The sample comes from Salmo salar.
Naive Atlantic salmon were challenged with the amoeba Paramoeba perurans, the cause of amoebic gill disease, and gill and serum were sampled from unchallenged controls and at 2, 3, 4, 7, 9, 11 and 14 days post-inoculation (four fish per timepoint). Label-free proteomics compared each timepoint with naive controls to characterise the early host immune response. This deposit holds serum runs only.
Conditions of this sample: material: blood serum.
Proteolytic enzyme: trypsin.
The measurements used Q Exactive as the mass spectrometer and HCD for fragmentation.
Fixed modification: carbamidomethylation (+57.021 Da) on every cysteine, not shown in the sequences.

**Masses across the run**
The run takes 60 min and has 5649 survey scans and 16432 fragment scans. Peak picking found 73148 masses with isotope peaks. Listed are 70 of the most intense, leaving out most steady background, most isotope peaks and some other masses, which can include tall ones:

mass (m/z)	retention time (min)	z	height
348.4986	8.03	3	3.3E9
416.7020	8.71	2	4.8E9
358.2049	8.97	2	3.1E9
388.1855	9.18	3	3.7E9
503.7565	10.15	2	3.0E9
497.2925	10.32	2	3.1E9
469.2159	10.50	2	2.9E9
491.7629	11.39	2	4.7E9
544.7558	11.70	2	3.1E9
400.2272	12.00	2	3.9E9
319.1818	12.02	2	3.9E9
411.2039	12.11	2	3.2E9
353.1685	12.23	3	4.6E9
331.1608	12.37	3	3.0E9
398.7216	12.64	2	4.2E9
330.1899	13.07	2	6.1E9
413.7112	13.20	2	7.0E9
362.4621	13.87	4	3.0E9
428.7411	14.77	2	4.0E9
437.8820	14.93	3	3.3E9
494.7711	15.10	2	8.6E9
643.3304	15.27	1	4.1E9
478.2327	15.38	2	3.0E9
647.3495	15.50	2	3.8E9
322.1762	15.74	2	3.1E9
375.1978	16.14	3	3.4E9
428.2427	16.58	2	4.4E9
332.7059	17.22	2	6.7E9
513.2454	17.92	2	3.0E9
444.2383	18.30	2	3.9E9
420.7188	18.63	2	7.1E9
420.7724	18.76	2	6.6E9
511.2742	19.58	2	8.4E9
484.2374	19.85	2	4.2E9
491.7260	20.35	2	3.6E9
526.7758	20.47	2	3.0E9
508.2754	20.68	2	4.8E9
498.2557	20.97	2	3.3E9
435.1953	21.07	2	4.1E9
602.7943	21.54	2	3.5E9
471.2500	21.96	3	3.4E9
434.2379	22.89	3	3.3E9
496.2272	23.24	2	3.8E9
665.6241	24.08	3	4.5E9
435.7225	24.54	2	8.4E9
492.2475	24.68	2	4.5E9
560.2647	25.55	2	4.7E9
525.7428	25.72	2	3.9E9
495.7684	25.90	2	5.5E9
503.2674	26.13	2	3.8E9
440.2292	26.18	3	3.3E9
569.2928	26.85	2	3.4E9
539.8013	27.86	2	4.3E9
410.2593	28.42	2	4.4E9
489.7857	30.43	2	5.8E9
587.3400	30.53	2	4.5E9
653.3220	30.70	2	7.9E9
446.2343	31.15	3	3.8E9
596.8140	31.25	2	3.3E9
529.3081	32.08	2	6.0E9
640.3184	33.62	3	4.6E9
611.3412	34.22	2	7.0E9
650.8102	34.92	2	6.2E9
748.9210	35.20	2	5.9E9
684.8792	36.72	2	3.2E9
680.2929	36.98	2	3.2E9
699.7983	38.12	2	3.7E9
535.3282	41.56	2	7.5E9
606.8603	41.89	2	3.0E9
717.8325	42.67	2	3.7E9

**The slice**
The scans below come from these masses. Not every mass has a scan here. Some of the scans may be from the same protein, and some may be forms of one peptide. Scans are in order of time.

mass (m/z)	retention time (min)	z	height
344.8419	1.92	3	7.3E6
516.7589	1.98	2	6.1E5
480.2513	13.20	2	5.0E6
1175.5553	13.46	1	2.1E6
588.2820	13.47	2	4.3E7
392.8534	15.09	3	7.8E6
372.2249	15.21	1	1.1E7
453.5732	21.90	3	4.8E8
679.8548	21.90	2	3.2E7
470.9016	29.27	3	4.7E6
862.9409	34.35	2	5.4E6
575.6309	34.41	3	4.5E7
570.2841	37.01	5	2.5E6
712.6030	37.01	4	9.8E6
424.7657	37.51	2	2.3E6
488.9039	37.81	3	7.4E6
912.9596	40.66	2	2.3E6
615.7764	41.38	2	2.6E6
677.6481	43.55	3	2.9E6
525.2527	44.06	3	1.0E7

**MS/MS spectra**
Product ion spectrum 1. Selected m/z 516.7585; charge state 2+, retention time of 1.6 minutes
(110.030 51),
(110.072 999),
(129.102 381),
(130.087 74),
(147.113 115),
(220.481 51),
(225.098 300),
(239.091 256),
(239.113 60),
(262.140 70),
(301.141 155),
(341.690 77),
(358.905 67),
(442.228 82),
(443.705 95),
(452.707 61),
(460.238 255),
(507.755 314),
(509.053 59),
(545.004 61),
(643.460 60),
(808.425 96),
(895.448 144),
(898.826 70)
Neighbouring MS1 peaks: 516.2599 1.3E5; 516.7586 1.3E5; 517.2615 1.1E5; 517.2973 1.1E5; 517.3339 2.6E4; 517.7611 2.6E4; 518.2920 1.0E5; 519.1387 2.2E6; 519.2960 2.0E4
Annotation: 147.113 y1 +K, 262.140 y2 +D, 460.238 y4 +PT, 808.425 y7 +GYK, 895.448 y8 +S, 225.098 b2 +HS, 443.705 b8++, 129.102 y1-H2O, 130.087 y1-NH3, 442.228 y4-H2O, 507.755 prec-H2O++, 110.072 immonium H
Suggested sequence: HSGYKPTDK [almost certain, 99%]

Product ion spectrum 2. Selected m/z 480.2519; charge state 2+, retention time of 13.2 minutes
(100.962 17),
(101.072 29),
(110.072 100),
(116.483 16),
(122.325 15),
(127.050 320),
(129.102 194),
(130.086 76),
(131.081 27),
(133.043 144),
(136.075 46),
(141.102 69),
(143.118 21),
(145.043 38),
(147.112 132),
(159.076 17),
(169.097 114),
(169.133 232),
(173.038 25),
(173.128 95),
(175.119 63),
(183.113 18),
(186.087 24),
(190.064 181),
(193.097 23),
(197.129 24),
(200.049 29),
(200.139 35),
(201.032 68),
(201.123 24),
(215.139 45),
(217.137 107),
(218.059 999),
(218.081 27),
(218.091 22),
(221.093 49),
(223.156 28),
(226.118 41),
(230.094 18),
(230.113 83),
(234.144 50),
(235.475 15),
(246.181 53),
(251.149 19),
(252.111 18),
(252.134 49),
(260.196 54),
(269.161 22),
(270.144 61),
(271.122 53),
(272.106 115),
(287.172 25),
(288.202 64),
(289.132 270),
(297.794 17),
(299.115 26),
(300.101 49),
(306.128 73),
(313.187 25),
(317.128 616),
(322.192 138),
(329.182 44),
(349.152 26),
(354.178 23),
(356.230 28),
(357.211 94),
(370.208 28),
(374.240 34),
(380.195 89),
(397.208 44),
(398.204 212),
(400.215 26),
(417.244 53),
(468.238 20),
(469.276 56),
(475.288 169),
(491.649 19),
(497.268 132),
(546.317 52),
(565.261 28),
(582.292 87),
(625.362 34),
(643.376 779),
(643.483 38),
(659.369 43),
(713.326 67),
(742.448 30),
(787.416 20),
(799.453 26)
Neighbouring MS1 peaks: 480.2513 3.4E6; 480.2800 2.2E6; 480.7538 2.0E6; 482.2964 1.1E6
Annotation: 147.112 y1 +K, 246.181 y2 +V, 374.240 y3 +Q, 475.288 y4 +T, 643.376 y6 +PA, 322.192 y6++, 742.448 y7 +V, 218.059 b2 +CG, 317.128 b3 +V, 129.102 y1-H2O, 130.086 y1-NH3, 356.230 y3-H2O, 357.211 y3-NH3, 625.362 y6-H2O, 313.187 y6-H2O++, 200.049 b2-H2O, 299.115 b3-H2O, 133.043 a1, 190.064 a2, 289.132 a3, 141.102 internal PA-CO, 169.097 internal PA, 169.133 internal VP-CO, 197.129 internal VP, 230.113 internal TQ, 252.134 internal PAT-H2O, 270.144 internal PAT, 329.182 internal TQV, 398.204 internal PATQ, 497.268 internal PATQV, 101.072 immonium Q
Suggested sequence: CGVPATQVK [almost certain, 99%]

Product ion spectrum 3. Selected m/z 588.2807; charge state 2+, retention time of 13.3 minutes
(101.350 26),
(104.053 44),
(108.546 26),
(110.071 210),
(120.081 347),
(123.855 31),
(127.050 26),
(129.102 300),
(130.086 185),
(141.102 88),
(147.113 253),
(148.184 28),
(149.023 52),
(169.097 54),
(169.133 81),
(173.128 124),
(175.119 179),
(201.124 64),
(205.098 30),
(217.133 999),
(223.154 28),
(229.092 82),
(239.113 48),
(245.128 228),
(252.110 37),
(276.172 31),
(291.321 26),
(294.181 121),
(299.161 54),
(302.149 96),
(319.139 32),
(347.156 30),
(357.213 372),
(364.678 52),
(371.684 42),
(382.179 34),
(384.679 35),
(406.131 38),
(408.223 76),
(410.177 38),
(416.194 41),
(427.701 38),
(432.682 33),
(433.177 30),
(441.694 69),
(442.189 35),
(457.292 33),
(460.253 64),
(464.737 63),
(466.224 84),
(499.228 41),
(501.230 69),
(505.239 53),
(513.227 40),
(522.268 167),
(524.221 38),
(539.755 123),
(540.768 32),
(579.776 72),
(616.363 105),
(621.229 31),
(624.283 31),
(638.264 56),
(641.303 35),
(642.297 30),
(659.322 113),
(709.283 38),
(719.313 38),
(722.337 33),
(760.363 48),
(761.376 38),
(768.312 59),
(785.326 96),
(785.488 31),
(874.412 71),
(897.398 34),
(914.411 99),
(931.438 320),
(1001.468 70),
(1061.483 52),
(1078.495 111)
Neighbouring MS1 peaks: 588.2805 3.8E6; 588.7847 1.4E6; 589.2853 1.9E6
Annotation: 147.113 y1 +K, 294.181 y2 +F, 408.223 y3 +N, 522.268 y4 +N, 659.322 y5 +H, 760.363 y6 +T, 874.412 y7 +N, 931.438 y8 +G, 466.224 y8++, 1078.495 y9 +F, 539.755 y9++, 245.128 b2 +PF, 302.149 b3 +G, 416.194 b4 +N, 384.679 b7++ +THN, 441.694 b8++ +N, 129.102 y1-H2O, 130.086 y1-NH3, 276.172 y2-H2O, 505.239 y4-NH3, 642.297 y5-NH3, 371.684 y6-H2O++, 914.411 y8-NH3, 1061.483 y9-NH3, 499.228 b5-H2O, 319.139 b6-NH3++, 432.682 b8-H2O++, 433.177 b8-NH3++, 217.133 a2, 579.776 prec-NH3++, 205.098 internal FG, 229.092 internal NN, 239.113 internal TH, 252.110 internal HN, 410.177 internal GNTH, 110.071 immonium H, 120.081 immonium F
Suggested sequence: PFGNTHNNFK [almost certain, 99%]

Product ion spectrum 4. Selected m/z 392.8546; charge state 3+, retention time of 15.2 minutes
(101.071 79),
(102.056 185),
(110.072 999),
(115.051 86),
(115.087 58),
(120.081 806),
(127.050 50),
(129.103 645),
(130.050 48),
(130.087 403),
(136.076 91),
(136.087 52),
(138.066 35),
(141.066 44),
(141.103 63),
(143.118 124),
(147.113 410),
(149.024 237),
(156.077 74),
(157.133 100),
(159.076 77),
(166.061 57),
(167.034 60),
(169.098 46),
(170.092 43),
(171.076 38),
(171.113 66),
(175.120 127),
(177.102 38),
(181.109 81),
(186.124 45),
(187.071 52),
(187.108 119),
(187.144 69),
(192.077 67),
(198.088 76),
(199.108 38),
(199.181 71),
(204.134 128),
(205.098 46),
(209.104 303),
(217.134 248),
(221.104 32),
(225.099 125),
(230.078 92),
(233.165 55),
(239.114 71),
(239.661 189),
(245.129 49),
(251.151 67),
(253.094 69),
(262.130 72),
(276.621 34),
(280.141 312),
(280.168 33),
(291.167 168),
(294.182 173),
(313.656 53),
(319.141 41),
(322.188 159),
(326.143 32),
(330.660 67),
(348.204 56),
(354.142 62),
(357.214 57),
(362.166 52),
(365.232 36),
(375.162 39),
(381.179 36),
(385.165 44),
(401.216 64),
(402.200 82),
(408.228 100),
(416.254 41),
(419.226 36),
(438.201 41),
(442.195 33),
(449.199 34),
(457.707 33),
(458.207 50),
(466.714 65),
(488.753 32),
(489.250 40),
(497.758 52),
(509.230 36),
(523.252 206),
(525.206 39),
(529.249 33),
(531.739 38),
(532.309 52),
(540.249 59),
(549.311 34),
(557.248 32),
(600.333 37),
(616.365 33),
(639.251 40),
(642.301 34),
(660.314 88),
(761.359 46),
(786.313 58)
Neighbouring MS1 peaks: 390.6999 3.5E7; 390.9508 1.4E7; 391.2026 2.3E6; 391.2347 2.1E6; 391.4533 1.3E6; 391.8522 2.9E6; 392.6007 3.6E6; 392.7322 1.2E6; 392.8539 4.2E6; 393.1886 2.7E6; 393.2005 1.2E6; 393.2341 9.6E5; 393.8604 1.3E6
Relative to scan 3, this peptide measures about 1.00 Da heavier. The peaks in common include scan 3's b2, y1, y2 and y3. Shifted by that mass, divided by the ion's charge: that scan's b8++ to 442.195, y4 to 523.252, y5 to 660.314, y6 to 761.359, y8++ to 466.714.
Annotation: 147.113 y1 +K, 294.182 y2 +F, 408.228 y3 +N, 523.252 y4 +N(+0.98), 262.130 y4++, 660.314 y5 +H, 330.660 y5++, 761.359 y6 +T, 381.179 y6++, 438.201 y7++ +N, 466.714 y8++ +G, 540.249 y9++ +F, 245.129 b2 +PF, 385.165 b7++, 442.195 b8++ +N, 129.103 y1-H2O, 130.087 y1-NH3, 457.707 y8-H2O++, 458.207 y8-NH3++, 531.739 y9-NH3++, 319.141 b6-NH3++, 217.134 a2, 354.142 internal THN(+0.98), 110.072 immonium H, 120.081 immonium F
Suggested sequence: PFGNTHN(+0.98)NFK [highly likely, 95%] or PFGNTHNN(+0.98)FK [less likely, 5%]

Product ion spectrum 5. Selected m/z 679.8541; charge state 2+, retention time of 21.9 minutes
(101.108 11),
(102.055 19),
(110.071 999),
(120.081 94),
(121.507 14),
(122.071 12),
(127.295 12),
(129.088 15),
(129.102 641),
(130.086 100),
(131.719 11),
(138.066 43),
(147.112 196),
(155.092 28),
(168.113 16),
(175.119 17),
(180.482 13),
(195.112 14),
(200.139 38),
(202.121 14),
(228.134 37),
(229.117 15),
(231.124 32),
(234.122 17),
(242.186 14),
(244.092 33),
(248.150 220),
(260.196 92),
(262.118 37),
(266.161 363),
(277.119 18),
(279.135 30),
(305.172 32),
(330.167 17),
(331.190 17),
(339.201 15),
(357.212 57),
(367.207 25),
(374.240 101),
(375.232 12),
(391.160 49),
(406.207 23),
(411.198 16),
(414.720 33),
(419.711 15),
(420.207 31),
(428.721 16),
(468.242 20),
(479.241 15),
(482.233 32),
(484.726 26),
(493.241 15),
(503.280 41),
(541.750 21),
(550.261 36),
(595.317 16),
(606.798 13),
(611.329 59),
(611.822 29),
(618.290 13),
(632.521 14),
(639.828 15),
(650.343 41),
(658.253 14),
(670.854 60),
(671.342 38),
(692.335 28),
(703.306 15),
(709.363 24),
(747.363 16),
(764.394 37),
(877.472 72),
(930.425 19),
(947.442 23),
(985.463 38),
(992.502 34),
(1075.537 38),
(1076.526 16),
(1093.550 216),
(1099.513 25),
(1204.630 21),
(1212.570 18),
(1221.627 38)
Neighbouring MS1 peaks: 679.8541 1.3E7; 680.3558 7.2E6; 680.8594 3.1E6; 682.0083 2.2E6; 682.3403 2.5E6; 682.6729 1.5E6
Annotation: 147.112 y1 +K, 260.196 y2 +L, 374.240 y3 +N, 503.280 y4 +E, 650.343 y5 +F, 764.394 y6 +N, 877.472 y7 +L, 992.502 y8 +D, 1093.550 y9 +T, 1221.627 y10 +K, 611.329 y10++, 266.161 b2 +HK, 367.207 b3 +T, 482.233 b4 +D, 595.317 b5 +L, 709.363 b6 +N, 428.721 b7++ +F, 985.463 b8 +E, 493.241 b8++, 1099.513 b9 +N, 550.261 b9++, 606.798 b10++ +L, 129.102 y1-H2O, 130.086 y1-NH3, 242.186 y2-H2O, 357.212 y3-NH3, 747.363 y6-NH3, 1075.537 y9-H2O, 1076.526 y9-NH3, 1204.630 y10-NH3, 248.150 b2-H2O, 692.335 b6-NH3, 419.711 b7-H2O++, 420.207 b7-NH3++, 484.726 b8-NH3++, 541.750 b9-NH3++, 670.854 prec-H2O++, 671.342 prec-NH3++, 200.139 internal LN-CO, 228.134 internal LN, 229.117 internal DL, 234.122 internal NF-CO, 244.092 internal EN, 262.118 internal NF, 277.119 internal FE, 330.167 internal TDL, 391.160 internal NFE, 101.108 immonium K, 102.055 immonium E, 110.071 immonium H, 120.081 immonium F
Suggested sequence: HKTDLNFENLK [almost certain, 99%]

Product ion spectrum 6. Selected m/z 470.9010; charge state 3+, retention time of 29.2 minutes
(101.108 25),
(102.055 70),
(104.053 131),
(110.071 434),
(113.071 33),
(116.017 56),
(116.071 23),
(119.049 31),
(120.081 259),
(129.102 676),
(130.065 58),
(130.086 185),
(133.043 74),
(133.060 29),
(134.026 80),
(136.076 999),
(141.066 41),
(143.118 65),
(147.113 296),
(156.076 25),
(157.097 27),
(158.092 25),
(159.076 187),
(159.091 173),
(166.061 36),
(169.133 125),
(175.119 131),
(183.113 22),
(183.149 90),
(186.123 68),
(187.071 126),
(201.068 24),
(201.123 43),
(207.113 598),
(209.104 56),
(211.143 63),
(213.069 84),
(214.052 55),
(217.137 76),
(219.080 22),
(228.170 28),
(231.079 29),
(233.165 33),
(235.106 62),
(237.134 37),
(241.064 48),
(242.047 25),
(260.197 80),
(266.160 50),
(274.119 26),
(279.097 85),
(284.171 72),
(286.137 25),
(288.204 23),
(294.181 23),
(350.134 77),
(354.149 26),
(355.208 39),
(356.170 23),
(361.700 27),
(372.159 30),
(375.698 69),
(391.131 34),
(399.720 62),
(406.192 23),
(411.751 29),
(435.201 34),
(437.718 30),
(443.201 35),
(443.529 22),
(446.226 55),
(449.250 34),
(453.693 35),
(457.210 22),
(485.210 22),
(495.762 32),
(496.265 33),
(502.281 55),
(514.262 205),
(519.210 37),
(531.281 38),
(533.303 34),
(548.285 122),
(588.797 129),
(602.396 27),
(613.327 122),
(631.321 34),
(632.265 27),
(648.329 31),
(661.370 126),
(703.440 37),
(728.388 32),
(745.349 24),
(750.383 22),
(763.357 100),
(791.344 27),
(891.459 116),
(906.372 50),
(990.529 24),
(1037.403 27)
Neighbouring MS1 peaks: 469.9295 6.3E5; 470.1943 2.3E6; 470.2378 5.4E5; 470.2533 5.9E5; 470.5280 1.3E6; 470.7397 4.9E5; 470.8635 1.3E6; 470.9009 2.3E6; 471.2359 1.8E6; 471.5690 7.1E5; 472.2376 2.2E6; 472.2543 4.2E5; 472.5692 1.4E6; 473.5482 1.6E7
Annotation: 147.113 y1 +K, 260.197 y2 +L, 533.303 y4 +SW, 891.459 y7 +KDD, 446.226 y7++, 990.529 y8 +V, 495.762 y8++, 531.281 y9++ +A, 588.797 y10++ +D, 235.106 b2 +AY, 350.134 b3 +D, 648.329 b6 +AVK, 763.357 b7 +D, 129.102 y1-H2O, 130.086 y1-NH3, 437.718 y7-NH3++, 745.349 b7-H2O, 207.113 a2, 286.137 internal DAV, 101.108 immonium K, 136.076 immonium Y, 159.091 immonium W, 496.265 y8++ isotope
Suggested sequence: AYDAVKDDSWLK [almost certain, 99%]
Probable second peptide in the scan: RIEDVHLLMER/3 at m/z 470.92, with 175.119 y1, 435.201 y3, 514.262 b4, 548.285 y4, 613.327 b5, 661.370 y5, 750.383 b6

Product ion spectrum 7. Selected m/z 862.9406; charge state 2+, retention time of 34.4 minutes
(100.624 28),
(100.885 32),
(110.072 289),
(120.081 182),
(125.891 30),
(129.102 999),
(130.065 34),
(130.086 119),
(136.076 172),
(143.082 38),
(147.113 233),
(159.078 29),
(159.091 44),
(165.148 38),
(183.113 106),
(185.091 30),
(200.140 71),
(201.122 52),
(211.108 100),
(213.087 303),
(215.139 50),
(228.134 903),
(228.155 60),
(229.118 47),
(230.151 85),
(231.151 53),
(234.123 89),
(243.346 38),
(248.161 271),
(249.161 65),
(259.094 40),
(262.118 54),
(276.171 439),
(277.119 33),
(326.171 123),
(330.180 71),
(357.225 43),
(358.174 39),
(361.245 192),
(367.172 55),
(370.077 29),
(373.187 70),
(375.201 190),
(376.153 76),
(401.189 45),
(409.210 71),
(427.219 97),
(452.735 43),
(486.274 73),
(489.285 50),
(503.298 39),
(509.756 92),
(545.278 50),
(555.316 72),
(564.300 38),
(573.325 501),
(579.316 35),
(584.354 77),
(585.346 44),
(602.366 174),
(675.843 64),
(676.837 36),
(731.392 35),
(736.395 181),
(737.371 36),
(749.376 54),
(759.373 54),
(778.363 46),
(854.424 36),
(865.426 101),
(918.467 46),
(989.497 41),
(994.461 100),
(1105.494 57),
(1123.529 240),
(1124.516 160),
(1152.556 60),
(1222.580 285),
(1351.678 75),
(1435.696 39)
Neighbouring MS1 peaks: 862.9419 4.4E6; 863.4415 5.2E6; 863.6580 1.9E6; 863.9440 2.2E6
Annotation: 147.113 y1 +K, 248.161 y2 +T, 361.245 y3 +L, 573.325 y5 +PD, 865.426 y7 +EY, 1222.580 y10 +VEE, 675.843 y11++ +K, 749.376 y12++ +F, 228.134 b2 +LN, 375.201 b3 +F, 503.298 b4 +K, 602.366 b5 +V, 989.497 b8 +EEE, 1152.556 b9 +Y, 129.102 y1-H2O, 130.086 y1-NH3, 230.151 y2-H2O, 555.316 y5-H2O, 211.108 b2-NH3, 358.174 b3-NH3, 486.274 b4-NH3, 584.354 b5-H2O, 200.140 a2, 854.424 prec-NH3++, 185.091 internal PD-CO, 201.122 internal VE-CO, 213.087 internal PD, 215.139 internal LT, 229.118 internal VE, 234.123 internal NF-CO, 259.094 internal EE, 262.118 internal NF, 276.171 internal FK, 326.171 internal PDL, 376.153 internal YPD, 427.219 internal PDLT, 489.285 internal NFKV, 120.081 immonium F, 136.076 immonium Y
Suggested sequence: LNFKVEEEYPDLTK [almost certain, 99%]

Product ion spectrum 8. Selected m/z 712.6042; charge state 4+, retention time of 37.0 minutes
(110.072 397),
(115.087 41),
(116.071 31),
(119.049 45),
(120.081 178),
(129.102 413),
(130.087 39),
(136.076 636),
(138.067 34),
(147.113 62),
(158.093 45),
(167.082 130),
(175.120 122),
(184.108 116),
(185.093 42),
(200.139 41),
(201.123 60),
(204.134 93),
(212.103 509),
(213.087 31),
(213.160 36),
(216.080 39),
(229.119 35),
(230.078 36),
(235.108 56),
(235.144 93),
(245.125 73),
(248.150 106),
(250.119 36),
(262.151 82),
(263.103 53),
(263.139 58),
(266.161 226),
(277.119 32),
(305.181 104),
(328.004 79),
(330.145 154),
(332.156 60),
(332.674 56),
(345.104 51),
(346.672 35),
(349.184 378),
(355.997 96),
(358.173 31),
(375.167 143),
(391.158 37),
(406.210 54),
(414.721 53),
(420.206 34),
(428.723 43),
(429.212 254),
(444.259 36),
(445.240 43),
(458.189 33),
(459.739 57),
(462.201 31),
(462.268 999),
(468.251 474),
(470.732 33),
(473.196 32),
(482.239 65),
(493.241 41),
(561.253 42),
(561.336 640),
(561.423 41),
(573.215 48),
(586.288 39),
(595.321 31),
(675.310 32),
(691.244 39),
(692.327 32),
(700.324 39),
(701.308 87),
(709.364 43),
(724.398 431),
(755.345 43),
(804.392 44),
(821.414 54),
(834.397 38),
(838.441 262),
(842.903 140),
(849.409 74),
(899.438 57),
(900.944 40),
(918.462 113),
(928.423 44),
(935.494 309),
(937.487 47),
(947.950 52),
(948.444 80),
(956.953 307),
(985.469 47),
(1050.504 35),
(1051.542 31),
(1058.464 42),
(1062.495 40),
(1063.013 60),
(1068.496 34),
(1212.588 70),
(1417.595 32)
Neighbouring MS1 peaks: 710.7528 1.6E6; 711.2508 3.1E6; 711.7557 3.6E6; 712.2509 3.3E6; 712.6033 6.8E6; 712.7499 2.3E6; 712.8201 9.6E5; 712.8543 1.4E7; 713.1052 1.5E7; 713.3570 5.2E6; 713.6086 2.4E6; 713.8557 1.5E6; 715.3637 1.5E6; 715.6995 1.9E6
Compared with scan 5, this peptide measures about 1488.69 Da heavier. Shared peaks include that scan's b2, b4, b5, b6, b7++, b8 and b8++.
Annotation: 175.120 y1 +R, 262.151 y2 +S, 349.184 y3 +S, 462.268 y4 +L, 561.336 y5 +V, 724.398 y6 +Y, 838.441 y7 +N, 935.494 y8 +P, 468.251 y8++, 266.161 b2 +HK, 184.108 b3++ +T, 482.239 b4 +D, 595.321 b5 +L, 709.364 b6 +N, 428.723 b7++ +F, 985.469 b8 +E, 493.241 b8++, 1212.588 b10 +NL, 842.903 b15++, 899.438 b16++ +L, 956.953 b17++ +D, 1062.495 b19++ +PN, 158.093 y1-NH3, 245.125 y2-NH3, 332.156 y3-NH3, 444.259 y4-H2O, 445.240 y4-NH3, 821.414 y7-NH3, 918.462 y8-NH3, 459.739 y8-NH3++, 248.150 b2-H2O, 346.672 b6-NH3++, 420.206 b7-NH3++, 947.950 b17-H2O++, 948.444 b17-NH3++, 185.093 internal DP-CO, 201.123 internal LS, 212.103 internal PN, 213.087 internal DP, 213.160 internal VL, 229.119 internal DL, 230.078 internal GGD, 235.144 internal YV-CO, 263.139 internal YV, 277.119 internal FE, 345.104 internal GGDD, 358.173 internal KGGD, 375.167 internal PNY, 391.158 internal NFE, 110.072 immonium H, 120.081 immonium F, 136.076 immonium Y
Suggested sequence: HKTDLNFENLKGGDDLDPNYVLSSR [almost certain, 98%]

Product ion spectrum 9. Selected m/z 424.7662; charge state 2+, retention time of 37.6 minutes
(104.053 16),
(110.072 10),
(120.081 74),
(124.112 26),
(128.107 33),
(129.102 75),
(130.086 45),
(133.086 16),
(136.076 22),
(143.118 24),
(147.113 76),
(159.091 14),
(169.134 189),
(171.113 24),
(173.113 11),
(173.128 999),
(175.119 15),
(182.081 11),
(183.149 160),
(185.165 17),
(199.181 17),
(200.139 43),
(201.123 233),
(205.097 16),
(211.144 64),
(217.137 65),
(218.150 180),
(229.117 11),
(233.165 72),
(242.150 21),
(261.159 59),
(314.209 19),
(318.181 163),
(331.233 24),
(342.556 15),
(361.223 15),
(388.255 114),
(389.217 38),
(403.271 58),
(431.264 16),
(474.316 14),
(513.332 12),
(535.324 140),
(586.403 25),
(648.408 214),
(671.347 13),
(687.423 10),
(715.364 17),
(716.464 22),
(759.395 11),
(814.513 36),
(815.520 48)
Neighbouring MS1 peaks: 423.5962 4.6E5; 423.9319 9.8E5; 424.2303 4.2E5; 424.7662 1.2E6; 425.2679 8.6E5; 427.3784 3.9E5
Annotation: 147.113 y1 +K, 218.150 y2 +A, 331.233 y3 +I, 388.255 y4 +G, 535.324 y5 +F, 648.408 y6 +L, 201.123 b2 +SL, 314.209 b3 +L, 129.102 y1-H2O, 130.086 y1-NH3, 200.139 y2-H2O, 173.128 a2, 143.118 internal GI-CO, 171.113 internal GI, 205.097 internal FG, 233.165 internal LF-CO, 242.150 internal GIA, 261.159 internal LF, 318.181 internal LFG, 389.217 internal FGIA, 431.264 internal LLFG, 120.081 immonium F
Suggested sequence: SLLFGIAK [almost certain, 99%]

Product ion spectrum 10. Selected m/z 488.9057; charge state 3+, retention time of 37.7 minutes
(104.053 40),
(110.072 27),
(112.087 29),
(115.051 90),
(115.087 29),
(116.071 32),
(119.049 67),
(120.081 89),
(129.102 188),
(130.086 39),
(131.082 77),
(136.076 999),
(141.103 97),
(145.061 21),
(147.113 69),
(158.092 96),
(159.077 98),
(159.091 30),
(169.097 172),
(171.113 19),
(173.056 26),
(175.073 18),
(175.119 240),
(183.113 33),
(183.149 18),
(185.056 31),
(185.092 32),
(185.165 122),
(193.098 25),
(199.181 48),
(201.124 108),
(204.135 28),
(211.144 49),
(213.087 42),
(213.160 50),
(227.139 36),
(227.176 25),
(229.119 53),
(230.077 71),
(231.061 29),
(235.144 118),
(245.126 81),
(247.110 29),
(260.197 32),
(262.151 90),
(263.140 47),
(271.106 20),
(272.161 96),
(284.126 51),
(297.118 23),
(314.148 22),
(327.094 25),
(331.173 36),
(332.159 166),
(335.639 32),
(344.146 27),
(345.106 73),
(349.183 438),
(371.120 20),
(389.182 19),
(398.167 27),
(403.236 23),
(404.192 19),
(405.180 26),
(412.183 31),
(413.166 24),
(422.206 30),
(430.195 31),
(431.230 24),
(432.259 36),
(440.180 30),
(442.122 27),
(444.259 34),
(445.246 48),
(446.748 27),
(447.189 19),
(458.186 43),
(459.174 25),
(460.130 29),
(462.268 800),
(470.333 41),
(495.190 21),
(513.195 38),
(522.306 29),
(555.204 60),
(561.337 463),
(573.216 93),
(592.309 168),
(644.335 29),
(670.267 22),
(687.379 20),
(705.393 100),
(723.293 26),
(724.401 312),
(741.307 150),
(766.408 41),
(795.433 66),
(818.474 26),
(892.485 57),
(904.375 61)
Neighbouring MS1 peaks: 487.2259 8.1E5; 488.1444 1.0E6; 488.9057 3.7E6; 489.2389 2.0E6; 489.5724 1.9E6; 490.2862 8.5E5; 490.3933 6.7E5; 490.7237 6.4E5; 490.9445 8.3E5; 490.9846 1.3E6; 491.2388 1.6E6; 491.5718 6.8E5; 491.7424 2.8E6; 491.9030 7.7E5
Annotation: 175.119 y1 +R, 262.151 y2 +S, 349.183 y3 +S, 462.268 y4 +L, 561.337 y5 +V, 724.401 y6 +Y, 795.433 y7 +A, 892.485 y8 +P, 446.748 y8++, 115.051 b2 +GG, 230.077 b3 +D, 345.106 b4 +D, 458.186 b5 +L, 573.216 b6 +D, 670.267 b7 +P, 741.307 b8 +A, 904.375 b9 +Y, 158.092 y1-NH3, 245.126 y2-NH3, 331.173 y3-H2O, 332.159 y3-NH3, 444.259 y4-H2O, 445.246 y4-NH3, 327.094 b4-H2O, 440.180 b5-H2O, 555.204 b6-H2O, 723.293 b8-H2O, 430.195 a5, 141.103 internal PA-CO, 145.061 internal GD-CO, 169.097 internal PA, 173.056 internal GD, 175.073 internal SS, 183.113 internal LS-H2O, 185.092 internal DP-CO, 185.165 internal VL-CO, 201.124 internal LS, 213.087 internal DP, 213.160 internal VL, 229.119 internal DL, 231.061 internal DD, 235.144 internal YV-CO, 263.140 internal YV, 284.126 internal DPA, 344.146 internal DDL, 431.230 internal PAYV, 447.189 internal DPAY, 459.174 internal DDLD, 112.087 immonium R-NH3, 136.076 immonium Y
Suggested sequence: GGDDLDPAYVLSSR [almost certain, 99%]

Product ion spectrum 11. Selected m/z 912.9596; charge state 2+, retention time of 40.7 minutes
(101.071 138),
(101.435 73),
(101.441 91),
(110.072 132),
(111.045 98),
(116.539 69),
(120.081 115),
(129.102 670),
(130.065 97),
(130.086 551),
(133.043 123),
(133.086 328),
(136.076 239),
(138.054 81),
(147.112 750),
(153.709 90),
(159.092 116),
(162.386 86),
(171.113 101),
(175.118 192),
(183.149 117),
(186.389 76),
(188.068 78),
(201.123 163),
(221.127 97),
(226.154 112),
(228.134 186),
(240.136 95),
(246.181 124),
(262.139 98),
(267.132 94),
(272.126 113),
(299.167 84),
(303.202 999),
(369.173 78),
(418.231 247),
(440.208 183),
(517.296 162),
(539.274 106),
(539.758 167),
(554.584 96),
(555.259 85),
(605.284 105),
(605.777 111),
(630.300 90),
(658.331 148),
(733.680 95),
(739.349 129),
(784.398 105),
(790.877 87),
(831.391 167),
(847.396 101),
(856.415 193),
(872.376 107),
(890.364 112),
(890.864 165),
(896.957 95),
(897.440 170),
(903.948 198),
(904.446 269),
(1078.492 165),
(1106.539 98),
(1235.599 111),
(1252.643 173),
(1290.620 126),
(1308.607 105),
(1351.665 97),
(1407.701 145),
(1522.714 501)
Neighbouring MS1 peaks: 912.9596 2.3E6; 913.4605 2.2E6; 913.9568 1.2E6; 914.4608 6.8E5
Annotation: no ion series assigned
Suggested sequence: not identified

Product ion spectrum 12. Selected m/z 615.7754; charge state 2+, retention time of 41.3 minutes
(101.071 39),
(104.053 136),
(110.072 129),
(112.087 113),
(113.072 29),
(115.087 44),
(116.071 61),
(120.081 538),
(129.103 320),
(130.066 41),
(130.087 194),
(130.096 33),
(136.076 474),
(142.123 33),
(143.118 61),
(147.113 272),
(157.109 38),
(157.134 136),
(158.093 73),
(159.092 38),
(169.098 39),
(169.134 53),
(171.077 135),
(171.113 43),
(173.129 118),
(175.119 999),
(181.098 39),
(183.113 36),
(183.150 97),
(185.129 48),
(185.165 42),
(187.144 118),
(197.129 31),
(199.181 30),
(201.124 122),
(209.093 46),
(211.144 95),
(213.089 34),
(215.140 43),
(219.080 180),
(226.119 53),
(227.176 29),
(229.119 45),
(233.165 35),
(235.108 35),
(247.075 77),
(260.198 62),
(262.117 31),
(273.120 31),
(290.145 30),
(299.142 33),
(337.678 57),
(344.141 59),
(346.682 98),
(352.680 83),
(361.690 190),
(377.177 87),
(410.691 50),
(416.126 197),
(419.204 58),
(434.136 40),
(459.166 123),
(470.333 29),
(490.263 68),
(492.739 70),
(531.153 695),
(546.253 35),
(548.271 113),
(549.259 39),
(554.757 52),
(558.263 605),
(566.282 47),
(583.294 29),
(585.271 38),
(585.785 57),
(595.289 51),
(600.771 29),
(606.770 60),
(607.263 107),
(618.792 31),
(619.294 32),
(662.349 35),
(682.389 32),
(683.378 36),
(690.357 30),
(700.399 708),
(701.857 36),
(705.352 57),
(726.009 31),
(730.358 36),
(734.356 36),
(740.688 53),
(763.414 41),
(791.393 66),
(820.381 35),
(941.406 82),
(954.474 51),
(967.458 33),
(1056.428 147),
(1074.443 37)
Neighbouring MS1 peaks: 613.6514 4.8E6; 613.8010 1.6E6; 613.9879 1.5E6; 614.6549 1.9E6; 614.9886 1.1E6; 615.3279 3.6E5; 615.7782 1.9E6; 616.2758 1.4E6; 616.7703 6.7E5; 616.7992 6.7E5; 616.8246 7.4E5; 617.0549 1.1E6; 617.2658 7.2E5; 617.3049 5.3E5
Annotation: no ion series assigned
Suggested sequence: unassigned

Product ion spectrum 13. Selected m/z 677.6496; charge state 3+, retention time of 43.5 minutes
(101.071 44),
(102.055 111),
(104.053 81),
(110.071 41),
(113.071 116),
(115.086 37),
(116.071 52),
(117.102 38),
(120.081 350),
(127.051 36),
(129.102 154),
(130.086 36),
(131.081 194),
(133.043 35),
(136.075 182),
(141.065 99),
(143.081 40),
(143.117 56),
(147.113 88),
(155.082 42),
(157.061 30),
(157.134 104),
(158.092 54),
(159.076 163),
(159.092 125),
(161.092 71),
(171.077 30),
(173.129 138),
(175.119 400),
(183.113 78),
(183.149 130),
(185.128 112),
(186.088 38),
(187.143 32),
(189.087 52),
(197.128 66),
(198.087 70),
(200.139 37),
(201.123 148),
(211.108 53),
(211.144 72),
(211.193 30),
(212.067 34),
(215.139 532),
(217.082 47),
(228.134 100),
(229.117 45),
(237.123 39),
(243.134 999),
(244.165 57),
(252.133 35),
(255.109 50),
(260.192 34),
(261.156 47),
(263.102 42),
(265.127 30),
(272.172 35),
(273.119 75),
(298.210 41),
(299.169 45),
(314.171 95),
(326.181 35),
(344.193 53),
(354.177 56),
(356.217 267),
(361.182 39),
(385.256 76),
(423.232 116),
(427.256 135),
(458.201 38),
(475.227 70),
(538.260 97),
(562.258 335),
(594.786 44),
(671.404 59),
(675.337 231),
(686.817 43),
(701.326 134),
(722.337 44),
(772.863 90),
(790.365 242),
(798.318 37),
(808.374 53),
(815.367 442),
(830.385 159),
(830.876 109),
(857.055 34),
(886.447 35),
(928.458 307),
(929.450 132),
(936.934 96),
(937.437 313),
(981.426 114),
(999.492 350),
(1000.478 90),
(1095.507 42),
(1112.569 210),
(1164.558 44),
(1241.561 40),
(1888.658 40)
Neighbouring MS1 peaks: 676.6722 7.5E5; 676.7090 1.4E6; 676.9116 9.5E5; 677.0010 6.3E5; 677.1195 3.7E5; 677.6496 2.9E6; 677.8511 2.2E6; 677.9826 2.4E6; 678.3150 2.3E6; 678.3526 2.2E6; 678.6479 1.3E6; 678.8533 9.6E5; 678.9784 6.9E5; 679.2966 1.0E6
Annotation: no ion series assigned
Suggested sequence: no confident match

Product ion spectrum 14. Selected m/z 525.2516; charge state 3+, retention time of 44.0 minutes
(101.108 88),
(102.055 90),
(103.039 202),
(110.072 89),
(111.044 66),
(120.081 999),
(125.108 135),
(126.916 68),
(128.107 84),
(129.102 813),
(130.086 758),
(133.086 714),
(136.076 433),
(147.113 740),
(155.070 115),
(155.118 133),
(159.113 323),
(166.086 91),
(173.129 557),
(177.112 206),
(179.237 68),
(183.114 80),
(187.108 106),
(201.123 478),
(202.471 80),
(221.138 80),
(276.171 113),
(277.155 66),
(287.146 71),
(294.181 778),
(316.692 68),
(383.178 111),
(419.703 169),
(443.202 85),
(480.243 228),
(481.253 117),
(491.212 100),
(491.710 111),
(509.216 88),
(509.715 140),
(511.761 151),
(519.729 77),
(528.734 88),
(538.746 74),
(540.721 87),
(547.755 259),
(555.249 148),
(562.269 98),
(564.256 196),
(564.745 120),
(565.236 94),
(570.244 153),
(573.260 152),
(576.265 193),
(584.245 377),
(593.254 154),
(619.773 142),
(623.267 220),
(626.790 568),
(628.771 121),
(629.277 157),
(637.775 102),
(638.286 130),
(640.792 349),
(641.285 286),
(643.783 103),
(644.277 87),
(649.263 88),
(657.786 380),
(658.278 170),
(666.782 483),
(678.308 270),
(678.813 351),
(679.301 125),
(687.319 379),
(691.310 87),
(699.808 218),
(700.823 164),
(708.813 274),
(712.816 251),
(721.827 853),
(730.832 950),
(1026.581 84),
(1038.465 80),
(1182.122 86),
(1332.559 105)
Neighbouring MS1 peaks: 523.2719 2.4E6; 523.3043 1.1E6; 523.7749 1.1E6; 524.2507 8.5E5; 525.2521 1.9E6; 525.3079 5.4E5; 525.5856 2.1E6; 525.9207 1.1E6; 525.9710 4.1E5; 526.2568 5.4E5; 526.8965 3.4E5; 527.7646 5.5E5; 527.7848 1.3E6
Annotation: 147.113 y1 +K, 294.181 y2 +F, 480.243 y4 +GE, 573.260 y10++, 687.319 y12++ +VE, 730.832 y13++ +S, 201.123 b2 +LS, 129.102 y1-H2O, 130.086 y1-NH3, 276.171 y2-H2O, 277.155 y2-NH3, 528.734 y9-H2O++, 564.256 y10-H2O++, 564.745 y10-NH3++, 628.771 y11-H2O++, 678.308 y12-H2O++, 721.827 y13-H2O++, 183.114 b2-H2O, 173.129 a2, 159.113 internal SV-CO, 187.108 internal SV, 101.108 immonium K, 102.055 immonium E, 120.081 immonium F, 629.277 y11-H2O++ isotope, 678.813 y12-H2O++ isotope
Suggested sequence: LSVEALNTLDGEFK with a calcium ion in place of two protons (+37.947 Da); the site is not settled [highly likely, 90%]

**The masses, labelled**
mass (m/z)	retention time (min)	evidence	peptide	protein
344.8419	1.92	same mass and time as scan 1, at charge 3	HSGYKPTDK	ckm2
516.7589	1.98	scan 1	HSGYKPTDK	ckm2
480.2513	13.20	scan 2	CGVPATQVK	MDHC
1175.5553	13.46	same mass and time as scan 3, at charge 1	PFGNTHNNFK	ckm2
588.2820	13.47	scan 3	PFGNTHNNFK	ckm2
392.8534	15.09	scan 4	PFGNTHN(+0.98)NFK (site uncertain)	ckm2
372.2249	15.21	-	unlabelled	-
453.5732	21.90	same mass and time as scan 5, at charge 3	HKTDLNFENLK	ckm2
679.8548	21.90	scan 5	HKTDLNFENLK	ckm2
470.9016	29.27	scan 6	AYDAVKDDSWLK	a variant or close relative of MDHC
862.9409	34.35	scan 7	LNFKVEEEYPDLTK	ckm2
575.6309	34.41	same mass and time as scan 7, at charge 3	LNFKVEEEYPDLTK	ckm2
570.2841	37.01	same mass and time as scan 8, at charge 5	HKTDLNFENLKGGDDLDPNYVLSSR	ckm2
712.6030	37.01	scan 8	HKTDLNFENLKGGDDLDPNYVLSSR	ckm2
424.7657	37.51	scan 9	SLLFGIAK	MDHC
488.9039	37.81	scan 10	GGDDLDPAYVLSSR	a variant or close relative of ckm2
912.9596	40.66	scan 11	unlabelled	-
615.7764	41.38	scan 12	unlabelled	-
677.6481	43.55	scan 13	unlabelled	-
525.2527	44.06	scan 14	LSVEALNTLDGEFK with a calcium ion in place of two protons (+37.947 Da) (unlocalised)	ckm2

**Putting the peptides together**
- Scans 1, 3, 4, 5, 7, 8, 10 and 14: 7 peptides of creatine kinase (ckm2, B5DGP0) or of its close relatives.
- Scans 2, 6 and 9: 3 peptides of Malate dehydrogenase (MDHC, B5X2Q1) or of its close relatives.